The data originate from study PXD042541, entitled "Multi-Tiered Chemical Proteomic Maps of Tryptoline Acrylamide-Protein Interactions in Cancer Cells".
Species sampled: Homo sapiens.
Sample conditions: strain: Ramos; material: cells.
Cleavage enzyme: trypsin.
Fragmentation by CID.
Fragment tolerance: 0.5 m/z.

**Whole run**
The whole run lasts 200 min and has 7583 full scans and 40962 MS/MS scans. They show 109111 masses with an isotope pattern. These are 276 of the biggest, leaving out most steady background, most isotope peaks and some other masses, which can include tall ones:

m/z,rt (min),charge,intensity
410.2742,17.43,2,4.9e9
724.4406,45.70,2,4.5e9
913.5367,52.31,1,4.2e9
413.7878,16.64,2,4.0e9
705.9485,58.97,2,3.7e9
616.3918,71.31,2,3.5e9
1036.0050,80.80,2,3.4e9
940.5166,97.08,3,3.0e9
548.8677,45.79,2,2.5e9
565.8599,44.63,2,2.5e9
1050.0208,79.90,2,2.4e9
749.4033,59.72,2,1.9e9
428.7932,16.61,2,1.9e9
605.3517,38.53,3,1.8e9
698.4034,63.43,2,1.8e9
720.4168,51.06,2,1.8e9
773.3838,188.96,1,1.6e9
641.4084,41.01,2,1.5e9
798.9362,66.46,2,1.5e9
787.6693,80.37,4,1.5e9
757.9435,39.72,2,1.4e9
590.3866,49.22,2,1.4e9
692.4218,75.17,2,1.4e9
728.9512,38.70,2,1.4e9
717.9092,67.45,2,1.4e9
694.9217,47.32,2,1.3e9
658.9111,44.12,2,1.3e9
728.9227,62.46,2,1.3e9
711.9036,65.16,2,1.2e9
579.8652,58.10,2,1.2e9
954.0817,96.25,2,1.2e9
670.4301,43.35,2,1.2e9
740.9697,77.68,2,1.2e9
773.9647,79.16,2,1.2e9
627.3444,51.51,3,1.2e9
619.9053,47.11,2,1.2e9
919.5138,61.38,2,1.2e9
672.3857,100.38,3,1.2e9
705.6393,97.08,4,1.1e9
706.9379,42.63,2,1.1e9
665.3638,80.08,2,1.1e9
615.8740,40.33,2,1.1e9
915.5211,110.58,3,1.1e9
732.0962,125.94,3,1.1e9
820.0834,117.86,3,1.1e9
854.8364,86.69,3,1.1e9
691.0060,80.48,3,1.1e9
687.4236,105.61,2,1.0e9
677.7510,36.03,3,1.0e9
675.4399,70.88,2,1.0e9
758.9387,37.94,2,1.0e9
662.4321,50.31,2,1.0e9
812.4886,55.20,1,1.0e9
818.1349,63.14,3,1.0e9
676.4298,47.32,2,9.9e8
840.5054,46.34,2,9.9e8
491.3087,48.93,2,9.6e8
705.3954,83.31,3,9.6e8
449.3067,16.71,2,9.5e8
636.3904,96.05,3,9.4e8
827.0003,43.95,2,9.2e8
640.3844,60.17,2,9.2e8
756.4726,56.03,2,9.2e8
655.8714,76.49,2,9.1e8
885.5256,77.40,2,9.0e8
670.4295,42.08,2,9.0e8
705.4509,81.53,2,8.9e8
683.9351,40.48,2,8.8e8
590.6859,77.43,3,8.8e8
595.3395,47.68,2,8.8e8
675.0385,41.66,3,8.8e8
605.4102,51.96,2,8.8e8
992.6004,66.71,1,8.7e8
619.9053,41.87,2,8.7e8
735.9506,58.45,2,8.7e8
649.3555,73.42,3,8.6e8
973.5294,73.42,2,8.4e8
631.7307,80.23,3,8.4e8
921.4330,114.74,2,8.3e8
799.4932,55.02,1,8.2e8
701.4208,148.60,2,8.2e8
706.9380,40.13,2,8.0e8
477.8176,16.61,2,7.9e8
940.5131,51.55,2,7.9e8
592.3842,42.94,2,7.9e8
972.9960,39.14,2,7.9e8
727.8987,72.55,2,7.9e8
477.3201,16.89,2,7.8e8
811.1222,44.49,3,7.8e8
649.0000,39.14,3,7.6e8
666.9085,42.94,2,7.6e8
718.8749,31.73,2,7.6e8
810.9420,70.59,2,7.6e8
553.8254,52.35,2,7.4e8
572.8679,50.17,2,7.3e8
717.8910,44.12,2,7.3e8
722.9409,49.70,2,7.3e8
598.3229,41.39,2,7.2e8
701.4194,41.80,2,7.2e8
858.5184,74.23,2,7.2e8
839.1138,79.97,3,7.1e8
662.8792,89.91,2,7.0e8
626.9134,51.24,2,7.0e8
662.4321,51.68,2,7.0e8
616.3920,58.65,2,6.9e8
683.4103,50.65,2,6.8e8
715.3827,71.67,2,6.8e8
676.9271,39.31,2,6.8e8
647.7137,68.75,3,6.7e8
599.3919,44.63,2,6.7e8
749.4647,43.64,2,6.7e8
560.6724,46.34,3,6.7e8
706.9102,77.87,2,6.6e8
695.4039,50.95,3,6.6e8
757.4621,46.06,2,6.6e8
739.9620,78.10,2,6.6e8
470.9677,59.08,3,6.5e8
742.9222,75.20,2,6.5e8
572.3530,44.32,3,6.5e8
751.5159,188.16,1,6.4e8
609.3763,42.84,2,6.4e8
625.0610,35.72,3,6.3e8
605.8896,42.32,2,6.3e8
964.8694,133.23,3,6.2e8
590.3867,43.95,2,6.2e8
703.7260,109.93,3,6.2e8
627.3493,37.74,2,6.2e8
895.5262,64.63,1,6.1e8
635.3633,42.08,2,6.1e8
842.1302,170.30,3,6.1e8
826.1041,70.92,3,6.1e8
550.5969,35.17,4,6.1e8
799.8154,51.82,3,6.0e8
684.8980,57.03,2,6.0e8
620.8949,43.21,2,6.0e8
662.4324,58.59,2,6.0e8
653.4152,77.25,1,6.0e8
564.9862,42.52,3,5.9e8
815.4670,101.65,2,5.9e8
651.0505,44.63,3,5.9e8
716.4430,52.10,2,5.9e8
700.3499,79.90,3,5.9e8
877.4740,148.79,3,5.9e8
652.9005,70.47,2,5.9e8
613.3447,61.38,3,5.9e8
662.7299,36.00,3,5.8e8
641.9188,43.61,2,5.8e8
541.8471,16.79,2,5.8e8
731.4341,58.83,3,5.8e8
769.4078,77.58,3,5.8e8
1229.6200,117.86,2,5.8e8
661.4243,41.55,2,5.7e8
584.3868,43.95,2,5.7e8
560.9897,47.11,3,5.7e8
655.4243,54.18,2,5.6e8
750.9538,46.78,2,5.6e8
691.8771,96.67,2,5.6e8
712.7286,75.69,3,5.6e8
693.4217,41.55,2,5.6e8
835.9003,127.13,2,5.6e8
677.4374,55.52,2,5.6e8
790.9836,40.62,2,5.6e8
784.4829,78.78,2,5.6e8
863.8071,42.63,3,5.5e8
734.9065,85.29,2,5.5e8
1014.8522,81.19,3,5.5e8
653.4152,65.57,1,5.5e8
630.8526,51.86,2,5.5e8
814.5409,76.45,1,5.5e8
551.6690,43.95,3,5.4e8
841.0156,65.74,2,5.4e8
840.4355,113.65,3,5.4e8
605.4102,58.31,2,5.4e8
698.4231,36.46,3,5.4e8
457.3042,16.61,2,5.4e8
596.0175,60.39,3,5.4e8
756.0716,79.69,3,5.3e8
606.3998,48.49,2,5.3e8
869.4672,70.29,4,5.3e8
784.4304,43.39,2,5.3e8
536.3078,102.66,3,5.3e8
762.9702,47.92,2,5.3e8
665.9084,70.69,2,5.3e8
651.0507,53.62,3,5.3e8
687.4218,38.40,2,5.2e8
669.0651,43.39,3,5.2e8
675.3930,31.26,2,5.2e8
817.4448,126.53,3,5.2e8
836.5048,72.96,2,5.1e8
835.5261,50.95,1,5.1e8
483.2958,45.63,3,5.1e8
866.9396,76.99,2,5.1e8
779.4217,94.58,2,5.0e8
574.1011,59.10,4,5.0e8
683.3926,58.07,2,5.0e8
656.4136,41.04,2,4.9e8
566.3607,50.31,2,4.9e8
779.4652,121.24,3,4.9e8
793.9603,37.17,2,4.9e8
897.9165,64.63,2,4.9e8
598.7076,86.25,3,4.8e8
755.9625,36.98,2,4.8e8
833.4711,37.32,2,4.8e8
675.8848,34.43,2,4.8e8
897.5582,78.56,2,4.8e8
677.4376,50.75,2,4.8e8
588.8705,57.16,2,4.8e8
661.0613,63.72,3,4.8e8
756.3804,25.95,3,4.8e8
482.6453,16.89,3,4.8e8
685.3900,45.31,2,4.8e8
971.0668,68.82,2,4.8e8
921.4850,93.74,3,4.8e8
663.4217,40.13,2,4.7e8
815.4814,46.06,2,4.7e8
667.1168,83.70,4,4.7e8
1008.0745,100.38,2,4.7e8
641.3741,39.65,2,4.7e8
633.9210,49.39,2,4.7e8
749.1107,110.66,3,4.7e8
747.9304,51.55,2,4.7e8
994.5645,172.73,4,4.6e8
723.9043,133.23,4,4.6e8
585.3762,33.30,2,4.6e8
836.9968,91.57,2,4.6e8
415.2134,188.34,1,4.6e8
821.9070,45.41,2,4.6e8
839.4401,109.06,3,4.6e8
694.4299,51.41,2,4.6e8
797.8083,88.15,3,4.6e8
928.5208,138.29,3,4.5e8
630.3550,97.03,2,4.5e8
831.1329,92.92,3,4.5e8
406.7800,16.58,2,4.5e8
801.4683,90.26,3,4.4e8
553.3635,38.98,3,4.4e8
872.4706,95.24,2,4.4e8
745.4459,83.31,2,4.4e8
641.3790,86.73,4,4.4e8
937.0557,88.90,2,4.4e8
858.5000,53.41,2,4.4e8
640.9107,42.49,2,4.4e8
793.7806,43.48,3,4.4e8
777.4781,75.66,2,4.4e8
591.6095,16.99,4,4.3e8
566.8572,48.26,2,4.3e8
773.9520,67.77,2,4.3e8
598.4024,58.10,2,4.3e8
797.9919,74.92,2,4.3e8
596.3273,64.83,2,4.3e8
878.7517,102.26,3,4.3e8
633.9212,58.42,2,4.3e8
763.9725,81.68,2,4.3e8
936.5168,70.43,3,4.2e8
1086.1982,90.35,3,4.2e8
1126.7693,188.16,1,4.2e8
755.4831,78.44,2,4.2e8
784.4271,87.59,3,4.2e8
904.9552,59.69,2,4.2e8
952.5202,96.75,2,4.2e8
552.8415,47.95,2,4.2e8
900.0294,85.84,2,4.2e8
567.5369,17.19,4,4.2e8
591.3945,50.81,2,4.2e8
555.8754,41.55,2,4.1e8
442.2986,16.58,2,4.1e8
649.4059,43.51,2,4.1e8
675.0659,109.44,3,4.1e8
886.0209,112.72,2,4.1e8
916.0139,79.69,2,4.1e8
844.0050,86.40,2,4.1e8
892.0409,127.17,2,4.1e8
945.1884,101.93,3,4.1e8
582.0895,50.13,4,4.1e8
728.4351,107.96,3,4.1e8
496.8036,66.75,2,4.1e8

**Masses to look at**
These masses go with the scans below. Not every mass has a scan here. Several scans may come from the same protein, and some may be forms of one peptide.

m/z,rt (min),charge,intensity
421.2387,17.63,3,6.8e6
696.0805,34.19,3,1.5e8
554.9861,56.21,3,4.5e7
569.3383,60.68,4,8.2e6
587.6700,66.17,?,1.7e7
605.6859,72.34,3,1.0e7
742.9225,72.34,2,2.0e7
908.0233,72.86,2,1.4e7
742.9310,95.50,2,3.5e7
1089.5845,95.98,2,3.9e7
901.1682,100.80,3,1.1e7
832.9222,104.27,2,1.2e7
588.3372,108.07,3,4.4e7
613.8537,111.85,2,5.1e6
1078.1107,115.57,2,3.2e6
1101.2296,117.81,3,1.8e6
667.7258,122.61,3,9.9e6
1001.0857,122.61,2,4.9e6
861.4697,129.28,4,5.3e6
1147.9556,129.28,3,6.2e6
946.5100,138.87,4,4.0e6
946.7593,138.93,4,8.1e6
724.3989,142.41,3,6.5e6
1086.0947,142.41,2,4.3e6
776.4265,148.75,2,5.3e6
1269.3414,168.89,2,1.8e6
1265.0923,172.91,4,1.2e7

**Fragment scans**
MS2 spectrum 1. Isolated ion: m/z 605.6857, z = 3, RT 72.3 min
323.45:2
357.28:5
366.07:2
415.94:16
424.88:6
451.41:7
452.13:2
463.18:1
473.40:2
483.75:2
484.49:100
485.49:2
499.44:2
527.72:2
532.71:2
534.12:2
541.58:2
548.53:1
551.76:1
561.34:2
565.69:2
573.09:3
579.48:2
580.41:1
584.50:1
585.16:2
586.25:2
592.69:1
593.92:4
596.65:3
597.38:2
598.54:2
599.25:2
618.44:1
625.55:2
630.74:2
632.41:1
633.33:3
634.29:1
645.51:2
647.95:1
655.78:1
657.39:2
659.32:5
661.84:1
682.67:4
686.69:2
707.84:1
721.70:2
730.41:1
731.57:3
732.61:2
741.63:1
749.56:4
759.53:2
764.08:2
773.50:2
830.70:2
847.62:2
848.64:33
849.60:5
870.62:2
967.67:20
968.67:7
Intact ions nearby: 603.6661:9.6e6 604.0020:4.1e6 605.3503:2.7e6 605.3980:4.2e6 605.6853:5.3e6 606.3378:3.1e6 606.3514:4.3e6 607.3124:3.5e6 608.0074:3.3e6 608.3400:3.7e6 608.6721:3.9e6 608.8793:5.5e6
Peak identities: {"y6": 686.69, "y7 +S": 773.50, "y9 +PP": 967.67, "y9++": 484.49, "y10++ +V": 534.12, "b4": 749.56, "b5 +V": 848.64, "b9++": 593.92, "b12++ +LNL": 764.08, "y4-NH3": 499.44, "b4-H2O": 731.57, "b5-H2O++": 415.94, "b5 isotope": 849.60, "y9 isotope": 968.67}
Interpretation: [TMTpro]-IETTVPPSGLNLNR
How sure: 0.90

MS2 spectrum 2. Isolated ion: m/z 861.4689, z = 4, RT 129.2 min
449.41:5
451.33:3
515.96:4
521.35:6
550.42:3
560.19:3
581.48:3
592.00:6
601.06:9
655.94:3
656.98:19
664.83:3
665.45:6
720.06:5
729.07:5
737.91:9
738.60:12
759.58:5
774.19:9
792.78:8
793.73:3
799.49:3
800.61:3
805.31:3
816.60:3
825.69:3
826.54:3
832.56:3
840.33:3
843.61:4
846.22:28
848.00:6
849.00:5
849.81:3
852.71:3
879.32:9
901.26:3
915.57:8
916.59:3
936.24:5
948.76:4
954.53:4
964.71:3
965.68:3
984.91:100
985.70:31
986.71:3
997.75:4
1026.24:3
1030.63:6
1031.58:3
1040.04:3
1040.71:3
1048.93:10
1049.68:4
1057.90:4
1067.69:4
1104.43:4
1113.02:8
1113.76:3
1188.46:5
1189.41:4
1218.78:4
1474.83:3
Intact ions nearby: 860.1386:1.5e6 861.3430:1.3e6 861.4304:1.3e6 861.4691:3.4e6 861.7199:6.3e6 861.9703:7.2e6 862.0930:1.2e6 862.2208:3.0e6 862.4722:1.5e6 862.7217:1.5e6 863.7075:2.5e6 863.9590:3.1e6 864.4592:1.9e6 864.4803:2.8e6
Peak identities: {"y5": 581.48, "y9": 1067.69, "y13++": 774.19, "y15++ +PL": 879.32, "y17++ +PN": 984.91, "y17+++": 656.98, "y18++ +Q": 1048.93, "y19++ +Q": 1113.02, "b2 +[TMTpro]-ES": 521.35, "b5 +PPT": 816.60, "b6 +V": 915.57, "b7 +D": 1030.63, "b9 +ST": 1218.78, "b11 +QQ": 1474.83, "b11++": 737.91, "b6 isotope": 916.59, "b7 isotope": 1031.58}
Interpretation: [TMTpro]-ESPPTVDSTQQPNPLPLRLPEMEPLVPR as its M+1 isotope
How sure: 0.65
Runners-up: [TMTpro]-ESPPTVDSTQQPN[Deamidated]PLPLRLPEMEPLVPR, 0.20
The extra dalton could be deamidation or an isotope peak.

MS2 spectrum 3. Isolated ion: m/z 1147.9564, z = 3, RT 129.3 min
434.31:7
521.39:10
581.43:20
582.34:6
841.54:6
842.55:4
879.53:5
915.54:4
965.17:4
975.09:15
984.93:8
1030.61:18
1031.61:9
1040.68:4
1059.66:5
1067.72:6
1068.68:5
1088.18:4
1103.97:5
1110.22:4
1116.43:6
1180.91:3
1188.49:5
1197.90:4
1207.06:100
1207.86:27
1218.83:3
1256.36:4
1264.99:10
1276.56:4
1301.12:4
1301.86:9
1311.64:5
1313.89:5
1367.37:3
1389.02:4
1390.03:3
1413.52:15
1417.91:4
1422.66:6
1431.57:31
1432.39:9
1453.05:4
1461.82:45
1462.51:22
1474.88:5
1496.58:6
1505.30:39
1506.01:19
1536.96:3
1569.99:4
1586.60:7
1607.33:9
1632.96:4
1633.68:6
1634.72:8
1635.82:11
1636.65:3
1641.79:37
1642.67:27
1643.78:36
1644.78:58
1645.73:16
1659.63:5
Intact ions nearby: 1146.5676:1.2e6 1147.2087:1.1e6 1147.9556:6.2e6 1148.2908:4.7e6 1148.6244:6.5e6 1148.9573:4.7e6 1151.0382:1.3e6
Peak identities: {"y5": 581.43, "y7 +ME": 841.54, "y9 +PE": 1067.72, "y17++": 984.93, "y21++": 1207.06, "y23++ +VD": 1313.89, "y27++": 1505.30, "b1 +[TMTpro]-E": 434.31, "b2 +S": 521.39, "b6": 915.54, "b7 +D": 1030.61, "b9 +ST": 1218.83, "b11 +QQ": 1474.88, "b19++": 1188.49, "b23++": 1431.57, "b27++": 1634.72, "y5 isotope": 582.34, "y7 isotope": 842.55, "b7 isotope": 1031.61, "y9 isotope": 1068.68}
Interpretation: [TMTpro]-ESPPTVDSTQQPNPLPLRLPEMEPLVPR
How sure: 0.90

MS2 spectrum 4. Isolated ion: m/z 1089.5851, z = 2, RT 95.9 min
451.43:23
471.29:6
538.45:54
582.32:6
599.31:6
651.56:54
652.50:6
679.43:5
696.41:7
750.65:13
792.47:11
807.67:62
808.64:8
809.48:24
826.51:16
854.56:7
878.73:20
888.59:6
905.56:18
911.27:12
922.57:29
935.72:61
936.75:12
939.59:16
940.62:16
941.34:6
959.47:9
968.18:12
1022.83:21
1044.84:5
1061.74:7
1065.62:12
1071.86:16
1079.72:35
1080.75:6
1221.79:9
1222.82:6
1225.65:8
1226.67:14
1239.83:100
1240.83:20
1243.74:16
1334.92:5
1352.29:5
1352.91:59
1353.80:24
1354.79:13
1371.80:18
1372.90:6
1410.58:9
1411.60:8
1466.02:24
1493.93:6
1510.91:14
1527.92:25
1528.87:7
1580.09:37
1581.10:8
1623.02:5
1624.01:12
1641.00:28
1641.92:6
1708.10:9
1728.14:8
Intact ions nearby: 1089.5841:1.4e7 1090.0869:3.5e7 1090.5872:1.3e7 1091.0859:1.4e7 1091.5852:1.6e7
Peak identities: {"y1 +K[TMTpro]": 451.43, "y2 +S": 538.45, "y3 +I": 651.56, "y4 +V": 750.65, "y5 +G": 807.67, "y6 +A": 878.73, "y7 +G": 935.72, "y8 +S": 1022.83, "y9 +G": 1079.72, "y10 +C[Carbamidomethyl]": 1239.83, "y11 +L": 1352.91, "y12 +L": 1466.02, "y13 +N": 1580.09, "y14 +Q": 1708.10, "y14++": 854.56, "y15++ +L": 911.27, "y16++ +N": 968.18, "b4": 471.29, "b5 +Q": 599.31, "b7 +NL": 826.51, "b8 +L": 939.59, "b11 +C[Carbamidomethyl]GS": 1243.74, "b13 +GA": 1371.80, "b15 +GV": 1527.92, "b16 +I": 1641.00, "y9-H2O": 1061.74, "y10-H2O": 1221.79, "y11-H2O": 1334.92, "b5-NH3": 582.32, "b6-NH3": 696.41, "b7-NH3": 809.48, "b8-NH3": 922.57, "b11-H2O": 1225.65, "b11-NH3": 1226.67, "b15-NH3": 1510.91, "b16-H2O": 1623.02, "b16-NH3": 1624.01, "y3 isotope": 652.50, "y7 isotope": 936.75, "y10 isotope": 1240.83, "b13 isotope": 1372.90, "b15 isotope": 1528.87, "y13 isotope": 1581.10, "b16 isotope": 1641.92}
Interpretation: NENLQNLLC[Carbamidomethyl]GSGAGVISK[TMTpro]
How sure: 0.99

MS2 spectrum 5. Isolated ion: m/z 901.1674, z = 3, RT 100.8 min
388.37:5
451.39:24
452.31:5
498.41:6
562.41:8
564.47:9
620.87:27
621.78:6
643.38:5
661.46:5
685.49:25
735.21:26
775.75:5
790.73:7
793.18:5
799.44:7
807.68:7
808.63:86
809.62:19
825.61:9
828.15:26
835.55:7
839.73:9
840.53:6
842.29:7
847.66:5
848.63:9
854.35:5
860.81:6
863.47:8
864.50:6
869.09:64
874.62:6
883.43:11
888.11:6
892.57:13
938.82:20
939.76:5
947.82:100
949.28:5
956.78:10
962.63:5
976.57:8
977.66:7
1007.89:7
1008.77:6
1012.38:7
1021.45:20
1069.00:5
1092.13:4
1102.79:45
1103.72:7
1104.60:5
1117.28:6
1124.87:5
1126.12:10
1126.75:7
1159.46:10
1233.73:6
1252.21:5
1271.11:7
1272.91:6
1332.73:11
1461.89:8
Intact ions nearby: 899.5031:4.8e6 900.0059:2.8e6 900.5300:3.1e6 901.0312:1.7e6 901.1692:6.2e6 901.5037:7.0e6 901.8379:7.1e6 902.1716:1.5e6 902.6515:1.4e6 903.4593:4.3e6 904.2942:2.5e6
Peak identities: {"y1 +K[TMTpro]": 451.39, "y2 +I": 564.47, "y4 +PF": 808.63, "y5++ +K[TMTpro]": 620.87, "y6++ +E": 685.49, "y7++ +V": 735.21, "y9++ +GE": 828.15, "y10++ +E": 892.57, "y11++ +Q": 956.78, "y12++ +E": 1021.45, "y13++ +Y": 1102.79, "y14++ +L": 1159.46, "y15++ +W": 1252.21, "b4": 498.41, "b5 +Y": 661.46, "b10": 1233.73, "b11 +V": 1332.73, "b12 +E": 1461.89, "b13++ +K[TMTpro]": 947.82, "b16++ +PFI": 1126.12, "b5-H2O": 643.38, "b13-H2O++": 938.82, "y1 isotope": 452.31, "y4 isotope": 809.62}
Interpretation: TPWLYEQEGEVEK[TMTpro]PFIK[TMTpro]
How sure: 0.99

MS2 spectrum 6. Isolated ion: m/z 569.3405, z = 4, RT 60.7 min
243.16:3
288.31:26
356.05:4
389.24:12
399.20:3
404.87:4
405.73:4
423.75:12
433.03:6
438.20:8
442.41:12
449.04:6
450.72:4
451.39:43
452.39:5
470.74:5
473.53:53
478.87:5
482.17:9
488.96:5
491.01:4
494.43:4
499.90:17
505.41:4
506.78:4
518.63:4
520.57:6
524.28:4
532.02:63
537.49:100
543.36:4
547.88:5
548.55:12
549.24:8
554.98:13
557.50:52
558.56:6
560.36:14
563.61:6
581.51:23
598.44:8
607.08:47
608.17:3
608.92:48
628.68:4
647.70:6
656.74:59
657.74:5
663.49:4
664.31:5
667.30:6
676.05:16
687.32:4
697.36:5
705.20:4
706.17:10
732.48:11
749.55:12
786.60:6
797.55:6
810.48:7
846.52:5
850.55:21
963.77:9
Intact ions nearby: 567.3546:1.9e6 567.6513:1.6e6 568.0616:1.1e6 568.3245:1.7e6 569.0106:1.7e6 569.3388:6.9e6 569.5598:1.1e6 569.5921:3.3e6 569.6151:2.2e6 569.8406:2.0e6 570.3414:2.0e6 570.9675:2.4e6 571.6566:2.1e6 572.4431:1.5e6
Peak identities: {"y1 +K[TMTpro]": 451.39, "y2++ +K[TMTpro]": 442.41, "y4++ +DD": 557.50, "y5++ +V": 607.08, "y6++ +V": 656.74, "y6+++": 438.20, "y7++ +V": 706.17, "y8++ +S": 749.55, "b3 +[TMTpro]-AC[Carbamidomethyl]Q": 664.31, "b4++ +L": 389.24, "b6 +SV": 963.77, "b6++": 482.17, "b7++ +V": 532.02, "b8++ +V": 581.51, "b5-H2O": 846.52, "b6-H2O++": 473.53, "y1 isotope": 452.39}
Interpretation: [TMTpro]-AC[Carbamidomethyl]QLSVVVDDK[TMTpro]K[TMTpro]
How sure: 0.99

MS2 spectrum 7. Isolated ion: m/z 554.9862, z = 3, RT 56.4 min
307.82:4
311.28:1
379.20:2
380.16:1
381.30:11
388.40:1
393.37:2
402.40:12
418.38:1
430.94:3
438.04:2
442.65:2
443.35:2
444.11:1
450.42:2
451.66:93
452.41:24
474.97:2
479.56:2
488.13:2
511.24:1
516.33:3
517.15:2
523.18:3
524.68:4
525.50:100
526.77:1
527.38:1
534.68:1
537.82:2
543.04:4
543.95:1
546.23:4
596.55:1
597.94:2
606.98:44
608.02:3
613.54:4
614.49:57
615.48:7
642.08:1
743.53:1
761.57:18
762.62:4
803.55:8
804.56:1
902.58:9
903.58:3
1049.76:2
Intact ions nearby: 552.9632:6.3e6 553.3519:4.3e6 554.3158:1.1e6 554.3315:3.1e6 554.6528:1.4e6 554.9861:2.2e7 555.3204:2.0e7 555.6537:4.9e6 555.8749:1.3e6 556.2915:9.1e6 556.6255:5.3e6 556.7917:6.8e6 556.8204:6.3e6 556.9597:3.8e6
Peak identities: {"y2 +YK[TMTpro]": 614.49, "y2++": 307.82, "y3 +F": 761.57, "y3++": 381.30, "y4++ +V": 430.94, "b5": 803.55, "b5++": 402.40, "b6 +V": 902.58, "b7 +F": 1049.76, "b7++": 525.50, "b8++ +Y": 606.98, "b8-H2O++": 597.94, "b6++ or y1": 451.66, "y2 isotope": 615.48, "y3 isotope": 762.62, "b5 isotope": 804.56, "b6 isotope": 903.58}
Interpretation: [TMTpro]-SEGPQVFYK[TMTpro]
How sure: 0.99

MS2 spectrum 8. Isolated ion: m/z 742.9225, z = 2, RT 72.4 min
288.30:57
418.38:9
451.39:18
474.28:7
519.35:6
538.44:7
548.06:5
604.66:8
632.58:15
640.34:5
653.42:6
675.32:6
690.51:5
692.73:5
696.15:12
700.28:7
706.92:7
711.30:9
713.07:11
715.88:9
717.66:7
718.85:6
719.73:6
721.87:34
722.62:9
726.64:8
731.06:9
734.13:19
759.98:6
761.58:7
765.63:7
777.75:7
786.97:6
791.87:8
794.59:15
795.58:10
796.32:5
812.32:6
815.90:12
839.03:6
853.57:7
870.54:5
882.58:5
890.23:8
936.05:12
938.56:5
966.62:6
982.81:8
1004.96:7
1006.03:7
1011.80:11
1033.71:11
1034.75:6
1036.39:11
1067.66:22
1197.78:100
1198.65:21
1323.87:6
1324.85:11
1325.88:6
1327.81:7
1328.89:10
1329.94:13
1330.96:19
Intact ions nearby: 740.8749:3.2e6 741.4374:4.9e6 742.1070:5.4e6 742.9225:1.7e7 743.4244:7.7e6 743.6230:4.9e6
Peak identities: {"y2 +LR": 288.30, "y4 +AD": 474.28, "y6 +SE": 690.51, "y7 +Y": 853.57, "y8 +I": 966.62, "y9 +T": 1067.66, "b1 +[TMTpro]-L": 418.38, "b2 +T": 519.35, "b3 +I": 632.58, "b4 +Y": 795.58, "b5 +S": 882.58, "b6 +E": 1011.80, "b8 +AD": 1197.78, "a3": 604.66, "p-H2O++": 734.13, "b8 isotope": 1198.65}
Interpretation: [TMTpro]-LTIYSEADLR
How sure: 0.99

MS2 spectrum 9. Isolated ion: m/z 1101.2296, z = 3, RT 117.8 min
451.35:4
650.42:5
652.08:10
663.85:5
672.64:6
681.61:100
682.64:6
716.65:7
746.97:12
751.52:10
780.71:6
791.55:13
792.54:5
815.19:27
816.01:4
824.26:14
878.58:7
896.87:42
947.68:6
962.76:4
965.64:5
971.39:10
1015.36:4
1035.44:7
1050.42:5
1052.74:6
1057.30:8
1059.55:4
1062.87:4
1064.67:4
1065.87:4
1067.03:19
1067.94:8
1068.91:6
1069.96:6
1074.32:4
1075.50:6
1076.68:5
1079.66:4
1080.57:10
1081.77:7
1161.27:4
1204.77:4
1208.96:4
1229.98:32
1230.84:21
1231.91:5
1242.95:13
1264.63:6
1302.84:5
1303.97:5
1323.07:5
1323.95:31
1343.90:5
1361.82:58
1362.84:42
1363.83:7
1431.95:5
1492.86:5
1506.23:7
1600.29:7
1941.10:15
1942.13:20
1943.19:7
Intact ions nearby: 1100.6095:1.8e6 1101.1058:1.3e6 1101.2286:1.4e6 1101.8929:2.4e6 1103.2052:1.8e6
Peak identities: {"y1 +K[TMTpro]": 451.35, "y4 +PEN": 791.55, "y5 +S": 878.58, "y6 +S": 965.64, "y7 +S": 1052.74, "y9 +PD": 1264.63, "y10 +P": 1361.82, "y10++": 681.61, "y11 +M": 1492.86, "y11++": 746.97, "y16++": 1057.30, "b3 +[TMTpro]-TLM": 650.42, "b4 +T": 751.52, "b7 +PVQ": 1075.50, "b9 +NL": 1302.84, "b9++": 652.08, "b10 +E": 1431.95, "b12++ +QS": 824.26, "b14 +YM": 1941.10, "b14++": 971.39, "y10-H2O": 1343.90, "b12-H2O++": 815.19, "b13-H2O++": 896.87, "y4 isotope": 792.54, "b7 isotope": 1076.68, "b9 isotope": 1303.97, "y10 isotope": 1362.84, "b14 isotope": 1942.13}
Interpretation: [TMTpro]-TLMTPVQNLEQSYMPPDSSSPENK[TMTpro]
How sure: 0.99

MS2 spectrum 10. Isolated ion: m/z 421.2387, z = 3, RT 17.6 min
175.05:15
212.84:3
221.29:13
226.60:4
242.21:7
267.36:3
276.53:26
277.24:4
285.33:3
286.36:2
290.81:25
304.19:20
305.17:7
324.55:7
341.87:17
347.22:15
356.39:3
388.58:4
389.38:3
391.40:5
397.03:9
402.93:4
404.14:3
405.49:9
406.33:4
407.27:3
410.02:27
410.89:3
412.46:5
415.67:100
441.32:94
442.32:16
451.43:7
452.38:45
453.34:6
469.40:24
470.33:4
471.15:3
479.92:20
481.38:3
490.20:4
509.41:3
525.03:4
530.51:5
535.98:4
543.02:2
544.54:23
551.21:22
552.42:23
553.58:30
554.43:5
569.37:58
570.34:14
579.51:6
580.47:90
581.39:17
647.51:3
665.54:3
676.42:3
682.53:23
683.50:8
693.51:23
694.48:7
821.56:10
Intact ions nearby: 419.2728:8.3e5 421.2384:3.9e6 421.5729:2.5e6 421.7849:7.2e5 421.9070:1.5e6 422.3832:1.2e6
Peak identities: {"y1 +R": 175.05, "y2 +E": 304.19, "y3 +H": 441.32, "y3++": 221.29, "y4 +Q": 569.37, "y4++": 285.33, "y5 +L": 682.53, "y5++": 341.87, "b1 +[TMTpro]-F": 452.38, "b2 +Q": 580.47, "b2++": 290.81, "b3 +L": 693.51, "b4 +Q": 821.56, "b5++ +H": 479.92, "b6++ +E": 544.54, "y6-H2O++": 397.03, "a2": 552.42, "a3": 665.54, "p-H2O+++": 415.67, "y3 isotope": 442.32, "b1 isotope": 453.34, "y4 isotope": 570.34, "b2 isotope": 581.39, "y5 isotope": 683.50, "b3 isotope": 694.48}
Interpretation: [TMTpro]-FQLQHER
How sure: 0.99

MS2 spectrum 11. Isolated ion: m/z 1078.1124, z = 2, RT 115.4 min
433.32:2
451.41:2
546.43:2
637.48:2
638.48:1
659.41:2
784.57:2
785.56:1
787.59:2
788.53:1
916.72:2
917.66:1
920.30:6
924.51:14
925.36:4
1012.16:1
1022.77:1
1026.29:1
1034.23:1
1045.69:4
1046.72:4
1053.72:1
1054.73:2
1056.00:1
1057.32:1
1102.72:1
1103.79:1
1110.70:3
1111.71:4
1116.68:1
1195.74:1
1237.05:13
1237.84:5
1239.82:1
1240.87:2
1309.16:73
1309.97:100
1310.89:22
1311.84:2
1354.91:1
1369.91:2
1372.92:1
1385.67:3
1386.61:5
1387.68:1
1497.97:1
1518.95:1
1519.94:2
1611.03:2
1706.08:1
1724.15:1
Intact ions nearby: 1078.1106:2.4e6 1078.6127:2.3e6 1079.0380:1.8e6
Peak identities: {"y1 +K[TMTpro]": 451.41, "y2 +W": 637.48, "y3 +F": 784.57, "y7": 1110.70, "b2 +[TMTpro]-QI": 546.43, "b6": 1045.69, "b7 +G": 1102.72}
Interpretation: [TMTpro]-QILQEEGPTAFWK[TMTpro]
How sure: 0.90

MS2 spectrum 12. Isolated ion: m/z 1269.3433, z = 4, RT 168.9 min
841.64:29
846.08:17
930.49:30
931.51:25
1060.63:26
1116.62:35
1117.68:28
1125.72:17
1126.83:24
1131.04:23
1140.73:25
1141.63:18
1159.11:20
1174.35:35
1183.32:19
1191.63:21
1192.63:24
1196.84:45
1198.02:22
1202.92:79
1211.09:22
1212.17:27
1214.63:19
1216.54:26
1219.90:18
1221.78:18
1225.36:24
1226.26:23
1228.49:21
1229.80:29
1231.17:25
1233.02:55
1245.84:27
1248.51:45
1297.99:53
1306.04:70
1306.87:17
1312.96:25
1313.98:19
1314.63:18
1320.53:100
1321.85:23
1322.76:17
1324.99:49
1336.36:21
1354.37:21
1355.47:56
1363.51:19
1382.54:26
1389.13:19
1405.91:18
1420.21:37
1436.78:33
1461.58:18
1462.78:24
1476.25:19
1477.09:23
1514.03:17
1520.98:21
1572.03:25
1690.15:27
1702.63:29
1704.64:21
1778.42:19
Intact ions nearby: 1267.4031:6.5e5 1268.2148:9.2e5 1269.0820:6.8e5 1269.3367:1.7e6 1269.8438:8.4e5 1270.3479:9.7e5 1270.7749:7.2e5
Peak identities: {"y7": 930.49, "y8 +W": 1116.62, "y9 +L": 1229.80, "y28+++": 1233.02, "b7": 1060.63, "b8 +M": 1191.63, "b9 +E": 1320.53, "b19++": 1183.32, "b23++": 1355.47, "b19-H2O++": 1174.35, "b20-H2O++": 1202.92, "y8 isotope": 1117.68}
Interpretation: [TMTpro]-APSENWAMEGGM[Oxidation]DPESLLEGDDGK[TMTpro]TYFYQLWYDQDYAR as its M+2 isotope
How sure: 0.70
Runners-up: [TMTpro]-APSENWAM[Oxidation]EGGMDPESLLEGDDGK[TMTpro]TYFYQLWYDQDYAR as its M+2 isotope, 0.05
The peaks do not settle the modification site.

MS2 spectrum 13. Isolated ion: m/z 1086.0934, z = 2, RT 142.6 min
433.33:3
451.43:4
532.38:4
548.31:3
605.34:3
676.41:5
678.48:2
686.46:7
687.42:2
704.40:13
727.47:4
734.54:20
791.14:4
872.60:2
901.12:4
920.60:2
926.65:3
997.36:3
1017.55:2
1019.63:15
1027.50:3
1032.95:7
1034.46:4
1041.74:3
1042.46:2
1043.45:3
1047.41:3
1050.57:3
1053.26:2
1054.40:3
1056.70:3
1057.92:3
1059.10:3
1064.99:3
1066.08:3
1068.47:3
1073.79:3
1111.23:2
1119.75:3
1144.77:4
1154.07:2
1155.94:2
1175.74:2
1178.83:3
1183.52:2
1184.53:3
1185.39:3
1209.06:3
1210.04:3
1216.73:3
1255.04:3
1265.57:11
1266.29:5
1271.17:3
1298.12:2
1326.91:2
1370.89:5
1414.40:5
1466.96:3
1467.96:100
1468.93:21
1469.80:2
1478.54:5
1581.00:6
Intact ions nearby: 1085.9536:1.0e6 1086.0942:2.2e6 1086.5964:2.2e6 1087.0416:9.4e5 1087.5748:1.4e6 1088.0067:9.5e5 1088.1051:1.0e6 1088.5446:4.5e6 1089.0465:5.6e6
Peak identities: {"y1 +K[TMTpro]": 451.43, "y3 +NI": 678.48, "y5 +TF": 926.65, "y6 +F": 1073.79, "y7 +A": 1144.77, "y9 +PE": 1370.89, "y10 +P": 1467.96, "y10++": 734.54, "y11 +L": 1581.00, "y11++": 791.14, "y12++ +Y": 872.60, "b7": 704.40, "b10 +PPE": 1027.50, "y1-H2O": 433.33, "y6-NH3": 1056.70, "b7-H2O": 686.46, "a7": 676.41, "y10 isotope": 1468.93}
Interpretation: VGDGVYLPPEAFTFNIK[TMTpro]
How sure: 0.99

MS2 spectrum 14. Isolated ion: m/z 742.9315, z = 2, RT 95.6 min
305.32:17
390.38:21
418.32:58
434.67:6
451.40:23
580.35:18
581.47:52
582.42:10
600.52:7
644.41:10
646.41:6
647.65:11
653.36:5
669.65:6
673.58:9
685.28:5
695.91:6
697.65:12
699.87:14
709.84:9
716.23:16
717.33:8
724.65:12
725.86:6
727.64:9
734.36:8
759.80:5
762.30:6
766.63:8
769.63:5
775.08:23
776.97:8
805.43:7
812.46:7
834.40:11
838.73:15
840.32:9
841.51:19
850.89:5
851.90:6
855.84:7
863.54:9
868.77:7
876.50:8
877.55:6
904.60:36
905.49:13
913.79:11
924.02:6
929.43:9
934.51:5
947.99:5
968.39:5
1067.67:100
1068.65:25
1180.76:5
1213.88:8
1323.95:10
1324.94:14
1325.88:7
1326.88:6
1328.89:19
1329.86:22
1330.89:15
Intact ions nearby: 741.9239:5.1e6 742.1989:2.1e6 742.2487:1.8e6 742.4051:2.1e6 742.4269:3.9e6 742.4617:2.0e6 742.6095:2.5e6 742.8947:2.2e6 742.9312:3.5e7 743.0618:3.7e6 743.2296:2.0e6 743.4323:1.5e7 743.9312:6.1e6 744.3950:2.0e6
Compared with scan 3, the neutral mass is about 1957.00 Da lighter. Shared peaks include scan 3's y5, y7 and y9.
Peak identities: {"y5": 581.47, "y7 +ME": 841.51, "y9 +PE": 1067.67, "b1 +[TMTpro]-L": 418.32, "b3 +PE": 644.41, "b5 +ME": 904.60, "b8 +PLV": 1213.88, "a1": 390.38, "a5": 876.50, "y5 isotope": 582.42, "b5 isotope": 905.49, "y9 isotope": 1068.65}
Interpretation: [TMTpro]-LPEMEPLVPR
How sure: 0.95

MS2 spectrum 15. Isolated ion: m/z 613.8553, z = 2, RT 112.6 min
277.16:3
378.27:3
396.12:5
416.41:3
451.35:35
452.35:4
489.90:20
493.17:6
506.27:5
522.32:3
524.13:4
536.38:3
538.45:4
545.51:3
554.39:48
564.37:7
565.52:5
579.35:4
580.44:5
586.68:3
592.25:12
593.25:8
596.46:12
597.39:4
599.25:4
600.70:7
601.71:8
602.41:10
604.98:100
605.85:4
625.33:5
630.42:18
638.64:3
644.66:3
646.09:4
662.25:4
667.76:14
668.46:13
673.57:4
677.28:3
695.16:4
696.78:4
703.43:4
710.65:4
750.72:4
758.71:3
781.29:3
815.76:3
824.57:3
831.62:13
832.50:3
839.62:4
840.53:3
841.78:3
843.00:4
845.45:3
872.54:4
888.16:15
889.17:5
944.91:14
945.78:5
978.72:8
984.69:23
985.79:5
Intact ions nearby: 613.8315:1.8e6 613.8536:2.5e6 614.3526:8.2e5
Peak identities: {"y3 +FET": 396.12, "y5 +TQ": 625.33, "b3 +[TMTpro]-ALL": 602.41, "b4 +T": 703.43, "b5 +Q": 831.62, "b6 +F": 978.72, "y3-H2O": 378.27, "y4-H2O": 506.27, "p-H2O++": 604.98, "b5 isotope": 832.50}
Interpretation: [TMTpro]-ALLTQFET
How sure: 0.95

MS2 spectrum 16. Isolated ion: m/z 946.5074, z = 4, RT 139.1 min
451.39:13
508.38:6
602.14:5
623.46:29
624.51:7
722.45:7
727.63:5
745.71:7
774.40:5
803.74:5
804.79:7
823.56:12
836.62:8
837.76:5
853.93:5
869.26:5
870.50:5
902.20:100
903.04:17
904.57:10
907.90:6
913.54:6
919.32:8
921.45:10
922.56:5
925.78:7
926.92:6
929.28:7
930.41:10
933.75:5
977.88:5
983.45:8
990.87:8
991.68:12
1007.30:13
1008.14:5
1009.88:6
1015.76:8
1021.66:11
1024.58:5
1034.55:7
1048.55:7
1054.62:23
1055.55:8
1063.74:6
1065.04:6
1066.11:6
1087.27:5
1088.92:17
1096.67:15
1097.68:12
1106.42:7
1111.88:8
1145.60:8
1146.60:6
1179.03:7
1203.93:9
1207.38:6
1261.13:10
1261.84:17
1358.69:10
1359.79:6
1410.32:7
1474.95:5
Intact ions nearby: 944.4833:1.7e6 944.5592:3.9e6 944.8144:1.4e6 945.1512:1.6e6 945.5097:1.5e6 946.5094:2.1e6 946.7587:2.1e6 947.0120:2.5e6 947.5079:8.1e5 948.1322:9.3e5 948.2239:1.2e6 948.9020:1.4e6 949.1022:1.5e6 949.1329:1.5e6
Peak identities: {"y1 +K[TMTpro]": 451.39, "y2 +G": 508.38, "y3 +N[Deamidated]": 623.46, "y4 +V": 722.45, "y6 +GG": 836.62, "y16++": 990.87, "y17++ +K[TMTpro]": 1207.38, "y21++": 1358.69, "b4": 774.40, "b5 +F": 921.45, "b11++": 902.20, "b13++ +PI": 1007.30, "b14++ +Y": 1088.92, "b16++ +DD": 1203.93, "b17++ +D": 1261.13, "b5-NH3": 904.57, "y3 isotope": 624.51, "y6 isotope": 837.76, "b5 isotope": 922.56}
Interpretation: [TMTpro]-NIELFFSGSAK[TMTpro]PIYDDDPSLEGGVN[Deamidated]GK[TMTpro]
How sure: 0.98

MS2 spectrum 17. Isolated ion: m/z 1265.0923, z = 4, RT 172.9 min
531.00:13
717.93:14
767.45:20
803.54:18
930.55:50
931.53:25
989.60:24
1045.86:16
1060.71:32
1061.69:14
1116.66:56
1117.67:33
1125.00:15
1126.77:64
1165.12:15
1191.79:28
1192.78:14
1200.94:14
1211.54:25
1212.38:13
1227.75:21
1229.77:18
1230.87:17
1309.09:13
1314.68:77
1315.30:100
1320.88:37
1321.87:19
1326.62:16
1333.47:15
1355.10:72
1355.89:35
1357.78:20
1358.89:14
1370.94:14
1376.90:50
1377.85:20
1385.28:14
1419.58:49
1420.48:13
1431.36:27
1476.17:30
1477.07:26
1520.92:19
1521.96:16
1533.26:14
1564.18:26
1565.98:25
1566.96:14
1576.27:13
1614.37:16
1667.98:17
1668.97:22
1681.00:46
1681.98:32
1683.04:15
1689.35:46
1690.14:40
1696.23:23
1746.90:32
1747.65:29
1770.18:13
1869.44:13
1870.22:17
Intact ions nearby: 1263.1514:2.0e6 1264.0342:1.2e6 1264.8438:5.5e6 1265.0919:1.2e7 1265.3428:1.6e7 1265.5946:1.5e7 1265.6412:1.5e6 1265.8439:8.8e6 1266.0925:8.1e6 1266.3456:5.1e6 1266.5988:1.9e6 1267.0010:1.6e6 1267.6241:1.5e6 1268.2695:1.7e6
Peak identities: {"y6": 767.45, "y7 +Y": 930.55, "y8 +W": 1116.66, "y9 +L": 1229.77, "y12 +FYQ[Deamidated]": 1668.97, "y19++": 1355.10, "y23++": 1576.27, "y25++ +PE": 1689.35, "y25+++": 1126.77, "y26++ +D": 1746.90, "y26+++": 1165.12, "y28+++ +GM": 1227.75, "y29++ +G": 1869.44, "y31+++ +ME": 1333.47, "b5": 803.54, "b6 +W": 989.60, "b7 +A": 1060.71, "b7++": 531.00, "b8 +M": 1191.79, "b9 +E": 1320.88, "b12 +GGM": 1565.98, "b13 +D": 1681.00, "y7 isotope": 931.53, "b7 isotope": 1061.69, "y8 isotope": 1117.67, "b8 isotope": 1192.78, "y9 isotope": 1230.87, "b9 isotope": 1321.87, "b12 isotope": 1566.96, "b13 isotope": 1681.98}
Interpretation: [TMTpro]-APSENWAMEGGMDPESLLEGDDGK[TMTpro]TYFYQ[Deamidated]LWYDQDYAR
How sure: 0.75

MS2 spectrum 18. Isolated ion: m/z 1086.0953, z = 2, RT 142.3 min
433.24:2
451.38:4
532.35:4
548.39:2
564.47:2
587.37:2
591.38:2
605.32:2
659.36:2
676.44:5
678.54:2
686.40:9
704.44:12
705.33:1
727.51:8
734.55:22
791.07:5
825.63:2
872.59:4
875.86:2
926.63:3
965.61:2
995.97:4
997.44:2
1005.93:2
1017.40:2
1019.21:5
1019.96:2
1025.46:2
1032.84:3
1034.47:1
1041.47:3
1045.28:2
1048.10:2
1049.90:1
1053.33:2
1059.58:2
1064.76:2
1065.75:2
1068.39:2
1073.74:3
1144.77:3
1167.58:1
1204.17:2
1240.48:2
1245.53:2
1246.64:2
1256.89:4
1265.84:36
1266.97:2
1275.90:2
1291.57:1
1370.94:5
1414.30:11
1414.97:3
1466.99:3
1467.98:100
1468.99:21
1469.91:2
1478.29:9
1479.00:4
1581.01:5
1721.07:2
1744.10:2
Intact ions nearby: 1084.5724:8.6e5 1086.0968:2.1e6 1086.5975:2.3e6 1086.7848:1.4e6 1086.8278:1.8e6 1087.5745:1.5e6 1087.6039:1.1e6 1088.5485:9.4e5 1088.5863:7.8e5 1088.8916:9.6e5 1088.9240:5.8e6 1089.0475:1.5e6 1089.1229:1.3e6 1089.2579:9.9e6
Same precursor as scan 13 and at about the same time. Recurring here: that scan's y6, y7, y9, y10, y10++, y11, y11++ and y12++.
Peak identities: {"y1 +K[TMTpro]": 451.38, "y2 +I": 564.47, "y3 +N": 678.54, "y4 +F": 825.63, "y5 +T": 926.63, "y6 +F": 1073.74, "y7 +A": 1144.77, "y9 +PE": 1370.94, "y10 +P": 1467.98, "y10++": 734.55, "y11 +L": 1581.01, "y11++": 791.07, "y12 +Y": 1744.10, "y12++": 872.59, "b6": 591.38, "b7 +L": 704.44, "y8-NH3": 1256.89, "b7-H2O": 686.40, "a7": 676.44, "b7 isotope": 705.33, "y10 isotope": 1468.99}
Interpretation: VGDGVYLPPEAFTFNIK[TMTpro]
How sure: 0.99

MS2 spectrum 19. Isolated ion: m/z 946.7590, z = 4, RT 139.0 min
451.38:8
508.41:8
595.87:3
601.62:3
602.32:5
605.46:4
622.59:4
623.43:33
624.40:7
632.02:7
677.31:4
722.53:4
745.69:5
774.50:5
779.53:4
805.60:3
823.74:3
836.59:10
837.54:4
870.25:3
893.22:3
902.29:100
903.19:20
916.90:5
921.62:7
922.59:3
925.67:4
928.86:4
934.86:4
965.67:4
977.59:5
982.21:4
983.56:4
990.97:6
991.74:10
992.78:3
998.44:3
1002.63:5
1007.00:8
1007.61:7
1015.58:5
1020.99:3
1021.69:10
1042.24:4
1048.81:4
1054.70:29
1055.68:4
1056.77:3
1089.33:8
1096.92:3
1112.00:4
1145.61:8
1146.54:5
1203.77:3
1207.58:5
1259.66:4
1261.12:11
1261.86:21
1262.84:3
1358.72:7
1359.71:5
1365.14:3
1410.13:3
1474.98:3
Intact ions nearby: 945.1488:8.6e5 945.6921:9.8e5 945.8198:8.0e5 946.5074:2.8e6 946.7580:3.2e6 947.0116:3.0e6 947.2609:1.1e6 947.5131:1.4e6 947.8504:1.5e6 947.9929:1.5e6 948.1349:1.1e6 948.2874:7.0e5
Peak identities: {"y1 +K[TMTpro]": 451.38, "y2 +G": 508.41, "y3 +N[Deamidated]": 623.43, "y4 +V": 722.53, "y5 +G": 779.53, "y6 +G": 836.59, "y7 +E": 965.67, "b4": 774.50, "b5 +F": 921.62, "b11++": 902.29, "b16++": 1203.77, "b17++ +D": 1261.12, "y3-H2O": 605.46, "y3 isotope": 624.40, "y6 isotope": 837.54, "b5 isotope": 922.59}
Interpretation: [TMTpro]-NIELFFSGSAK[TMTpro]PIYDDDPSLEGGVN[Deamidated]GK[TMTpro] as its M+1 isotope
How sure: 0.90

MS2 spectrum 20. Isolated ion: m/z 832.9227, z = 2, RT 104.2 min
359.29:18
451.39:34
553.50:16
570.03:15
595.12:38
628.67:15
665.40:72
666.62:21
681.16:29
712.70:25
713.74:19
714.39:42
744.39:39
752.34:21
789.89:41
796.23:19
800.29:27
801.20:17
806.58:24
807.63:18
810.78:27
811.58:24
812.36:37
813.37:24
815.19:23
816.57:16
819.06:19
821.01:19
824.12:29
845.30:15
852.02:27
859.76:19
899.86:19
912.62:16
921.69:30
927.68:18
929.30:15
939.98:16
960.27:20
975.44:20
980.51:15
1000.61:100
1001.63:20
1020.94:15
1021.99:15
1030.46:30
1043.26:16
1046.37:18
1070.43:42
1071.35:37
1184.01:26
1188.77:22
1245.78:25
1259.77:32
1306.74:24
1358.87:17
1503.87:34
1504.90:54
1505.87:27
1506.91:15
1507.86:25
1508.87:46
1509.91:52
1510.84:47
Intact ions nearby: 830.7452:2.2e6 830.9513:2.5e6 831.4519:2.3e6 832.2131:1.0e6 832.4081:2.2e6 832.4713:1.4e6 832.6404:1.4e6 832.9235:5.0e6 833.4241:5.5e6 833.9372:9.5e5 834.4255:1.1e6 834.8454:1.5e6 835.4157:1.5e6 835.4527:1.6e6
Peak identities: {"y3 +ALR": 359.29, "y8": 1000.61, "y11 +GSD": 1259.77, "b4": 665.40, "b5 +F": 812.36, "b7 +SM": 1030.46, "b9 +FE": 1306.74, "p-H2O++": 824.12, "b5 isotope": 813.37, "y8 isotope": 1001.63}
Interpretation: [TMTpro]-TGSDFSMFEALR
How sure: 0.99

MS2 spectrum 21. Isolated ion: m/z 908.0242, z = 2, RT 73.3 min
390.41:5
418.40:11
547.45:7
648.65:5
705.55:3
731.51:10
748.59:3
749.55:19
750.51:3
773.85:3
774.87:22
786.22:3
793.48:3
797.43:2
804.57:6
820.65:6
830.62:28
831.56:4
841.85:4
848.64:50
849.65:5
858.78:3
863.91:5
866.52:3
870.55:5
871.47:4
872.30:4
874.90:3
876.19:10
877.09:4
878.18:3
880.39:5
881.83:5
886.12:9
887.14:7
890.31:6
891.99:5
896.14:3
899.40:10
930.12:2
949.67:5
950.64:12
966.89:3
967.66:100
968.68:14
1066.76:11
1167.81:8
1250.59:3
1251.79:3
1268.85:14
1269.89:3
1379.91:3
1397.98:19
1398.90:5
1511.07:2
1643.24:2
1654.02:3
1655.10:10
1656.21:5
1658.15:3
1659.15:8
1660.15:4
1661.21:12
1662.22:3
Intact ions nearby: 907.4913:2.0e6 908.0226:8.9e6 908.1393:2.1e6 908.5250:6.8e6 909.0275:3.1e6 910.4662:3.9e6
The same neutral mass as scan 1, in a different charge state. The peaks in common include scan 1's b4, b5 and y9.
Peak identities: {"y8": 870.55, "y9 +P": 967.66, "y10 +V": 1066.76, "y11 +T": 1167.81, "y12 +T": 1268.85, "y13 +E": 1397.98, "b1 +[TMTpro]-I": 418.40, "b2 +E": 547.45, "b3 +T": 648.65, "b4 +T": 749.55, "b5 +V": 848.64, "y9-H2O": 949.67, "y9-NH3": 950.64, "y12-NH3": 1251.79, "y13-H2O": 1379.91, "b4-H2O": 731.51, "b5-H2O": 830.62, "a1": 390.41, "a5": 820.65, "p-H2O++": 899.40, "b4 isotope": 750.51, "b5 isotope": 849.65, "y9 isotope": 968.68, "y12 isotope": 1269.89, "y13 isotope": 1398.90}
Interpretation: [TMTpro]-IETTVPPSGLNLNR
How sure: 0.99

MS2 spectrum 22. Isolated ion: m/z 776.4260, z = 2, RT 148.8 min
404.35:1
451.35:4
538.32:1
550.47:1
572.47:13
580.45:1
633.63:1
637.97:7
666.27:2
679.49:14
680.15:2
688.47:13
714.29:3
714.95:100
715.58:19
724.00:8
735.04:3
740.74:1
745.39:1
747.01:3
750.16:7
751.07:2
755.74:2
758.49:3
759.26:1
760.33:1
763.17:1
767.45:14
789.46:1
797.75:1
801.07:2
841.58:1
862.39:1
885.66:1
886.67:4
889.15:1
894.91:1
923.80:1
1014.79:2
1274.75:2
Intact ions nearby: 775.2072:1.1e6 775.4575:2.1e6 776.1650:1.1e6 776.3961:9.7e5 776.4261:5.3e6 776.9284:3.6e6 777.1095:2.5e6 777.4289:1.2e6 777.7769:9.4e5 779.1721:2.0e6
Peak identities: {"b5": 886.67, "b6 +Q": 1014.79, "p-H2O++": 767.45}
Interpretation: [TMTpro]-VQQLLQEMTAS
How sure: 0.90

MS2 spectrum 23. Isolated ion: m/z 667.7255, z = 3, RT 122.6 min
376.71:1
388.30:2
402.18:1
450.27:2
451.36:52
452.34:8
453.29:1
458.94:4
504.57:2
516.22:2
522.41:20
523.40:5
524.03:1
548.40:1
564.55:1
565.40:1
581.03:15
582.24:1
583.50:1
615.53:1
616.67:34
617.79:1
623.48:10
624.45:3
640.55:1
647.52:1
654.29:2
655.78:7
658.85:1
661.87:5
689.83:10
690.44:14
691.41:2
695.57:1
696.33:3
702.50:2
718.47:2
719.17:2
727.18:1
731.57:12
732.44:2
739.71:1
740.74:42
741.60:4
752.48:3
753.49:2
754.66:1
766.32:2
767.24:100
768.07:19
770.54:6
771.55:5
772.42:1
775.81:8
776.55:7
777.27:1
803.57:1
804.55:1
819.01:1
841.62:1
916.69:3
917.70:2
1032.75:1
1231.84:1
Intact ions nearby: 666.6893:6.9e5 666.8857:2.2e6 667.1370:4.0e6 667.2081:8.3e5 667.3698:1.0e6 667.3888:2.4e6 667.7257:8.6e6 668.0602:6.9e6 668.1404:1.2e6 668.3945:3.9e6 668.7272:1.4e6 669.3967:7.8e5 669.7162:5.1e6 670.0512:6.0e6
Peak identities: {"y1 +K[TMTpro]": 451.36, "y2 +A": 522.41, "y3 +T": 623.48, "y4 +F": 770.54, "b4": 690.44, "b6 +LL": 916.69, "b6++": 458.94, "b8++ +DE": 581.03, "b9++ +A": 616.67, "b10++ +F": 689.83, "b11++ +T": 740.74, "y4-H2O": 752.48, "b11-H2O++": 731.57, "b12-H2O++": 767.24, "p-H2O+++": 661.87, "y1 isotope": 452.34, "y2 isotope": 523.40, "y3 isotope": 624.45, "b4 isotope": 691.41, "b6 isotope": 917.70}
Interpretation: [TMTpro]-SANILLDEAFTAK[TMTpro]
How sure: 0.99

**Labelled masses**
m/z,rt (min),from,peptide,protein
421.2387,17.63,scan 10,[TMTpro]-FQLQHER,SLC25A19
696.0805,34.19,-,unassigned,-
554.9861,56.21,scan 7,[TMTpro]-SEGPQVFYK[TMTpro],SLC25A19
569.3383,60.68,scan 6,[TMTpro]-AC[Carbamidomethyl]QLSVVVDDK[TMTpro]K[TMTpro],DNMT1
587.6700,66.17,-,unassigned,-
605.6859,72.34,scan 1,[TMTpro]-IETTVPPSGLNLNR,DNMT1
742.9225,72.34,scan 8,[TMTpro]-LTIYSEADLR,PCM1
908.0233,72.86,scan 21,[TMTpro]-IETTVPPSGLNLNR,DNMT1
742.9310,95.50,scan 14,[TMTpro]-LPEMEPLVPR,PCM1
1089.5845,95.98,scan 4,NENLQNLLC[Carbamidomethyl]GSGAGVISK[TMTpro],SLC25A19
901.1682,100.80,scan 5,TPWLYEQEGEVEK[TMTpro]PFIK[TMTpro],PCM1
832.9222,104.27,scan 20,[TMTpro]-TGSDFSMFEALR,PCM1
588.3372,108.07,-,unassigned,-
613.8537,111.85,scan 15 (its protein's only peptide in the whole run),[TMTpro]-ALLTQFET,PWWP2A (rests on one peptide)
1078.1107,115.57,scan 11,[TMTpro]-QILQEEGPTAFWK[TMTpro],SLC25A19
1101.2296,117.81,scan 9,[TMTpro]-TLMTPVQNLEQSYMPPDSSSPENK[TMTpro],IRAK4
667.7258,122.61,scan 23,[TMTpro]-SANILLDEAFTAK[TMTpro],IRAK4
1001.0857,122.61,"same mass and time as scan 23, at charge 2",[TMTpro]-SANILLDEAFTAK[TMTpro],IRAK4
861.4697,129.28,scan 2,[TMTpro]-ESPPTVDSTQQPNPLPLRLPEMEPLVPR as its M+1 isotope (uncertain),PCM1
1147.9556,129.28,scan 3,[TMTpro]-ESPPTVDSTQQPNPLPLRLPEMEPLVPR,PCM1
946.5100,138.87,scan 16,[TMTpro]-NIELFFSGSAK[TMTpro]PIYDDDPSLEGGVN[Deamidated]GK[TMTpro],DNMT1
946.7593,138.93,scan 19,[TMTpro]-NIELFFSGSAK[TMTpro]PIYDDDPSLEGGVN[Deamidated]GK[TMTpro] as its M+1 isotope,DNMT1
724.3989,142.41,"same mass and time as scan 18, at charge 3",VGDGVYLPPEAFTFNIK[TMTpro],DNMT1
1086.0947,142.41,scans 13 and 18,VGDGVYLPPEAFTFNIK[TMTpro],DNMT1
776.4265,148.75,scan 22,[TMTpro]-VQQLLQEMTAS,IRAK4
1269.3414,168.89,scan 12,[TMTpro]-APSENWAMEGGM[Oxidation]DPESLLEGDDGK[TMTpro]TYFYQLWYDQDYAR as its M+2 isotope (uncertain),"DNMT1, if the peptide is right"
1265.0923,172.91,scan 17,[TMTpro]-APSENWAMEGGMDPESLLEGDDGK[TMTpro]TYFYQ[Deamidated]LWYDQDYAR (uncertain),"DNMT1, if the peptide is right"

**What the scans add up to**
- Scans 1, 6, 13, 16, 18, 19 and 21: 4 peptides of DNA (cytosine-5)-methyltransferase 1 (DNMT1, P26358). These scans cover residues 430-456, 531-544, 935-951 and 1338-1349 of its 1616 residues. Scans 12 and 17 may belong here too.
- Scans 2, 3, 5, 8, 14 and 20: 5 peptides of Pericentriolar material 1 protein (PCM1, Q15154). These scans cover residues 1209-1225, 1371-1382, 1890-1917 and 1973-1982 of its 2024 residues.
- Scans 4, 7, 10 and 11: 4 peptides of Mitochondrial thiamine pyrophosphate carrier (SLC25A19, Q9HC21). These scans cover residues 43-49, 68-80, 168-176 and 214-231 of its 320 residues.
- Scans 9, 22 and 23: 3 peptides of Interleukin-1 receptor-associated kinase 4 (IRAK4, Q9NWZ3). These scans cover residues 133-156, 314-326 and 450-460 of its 460 residues.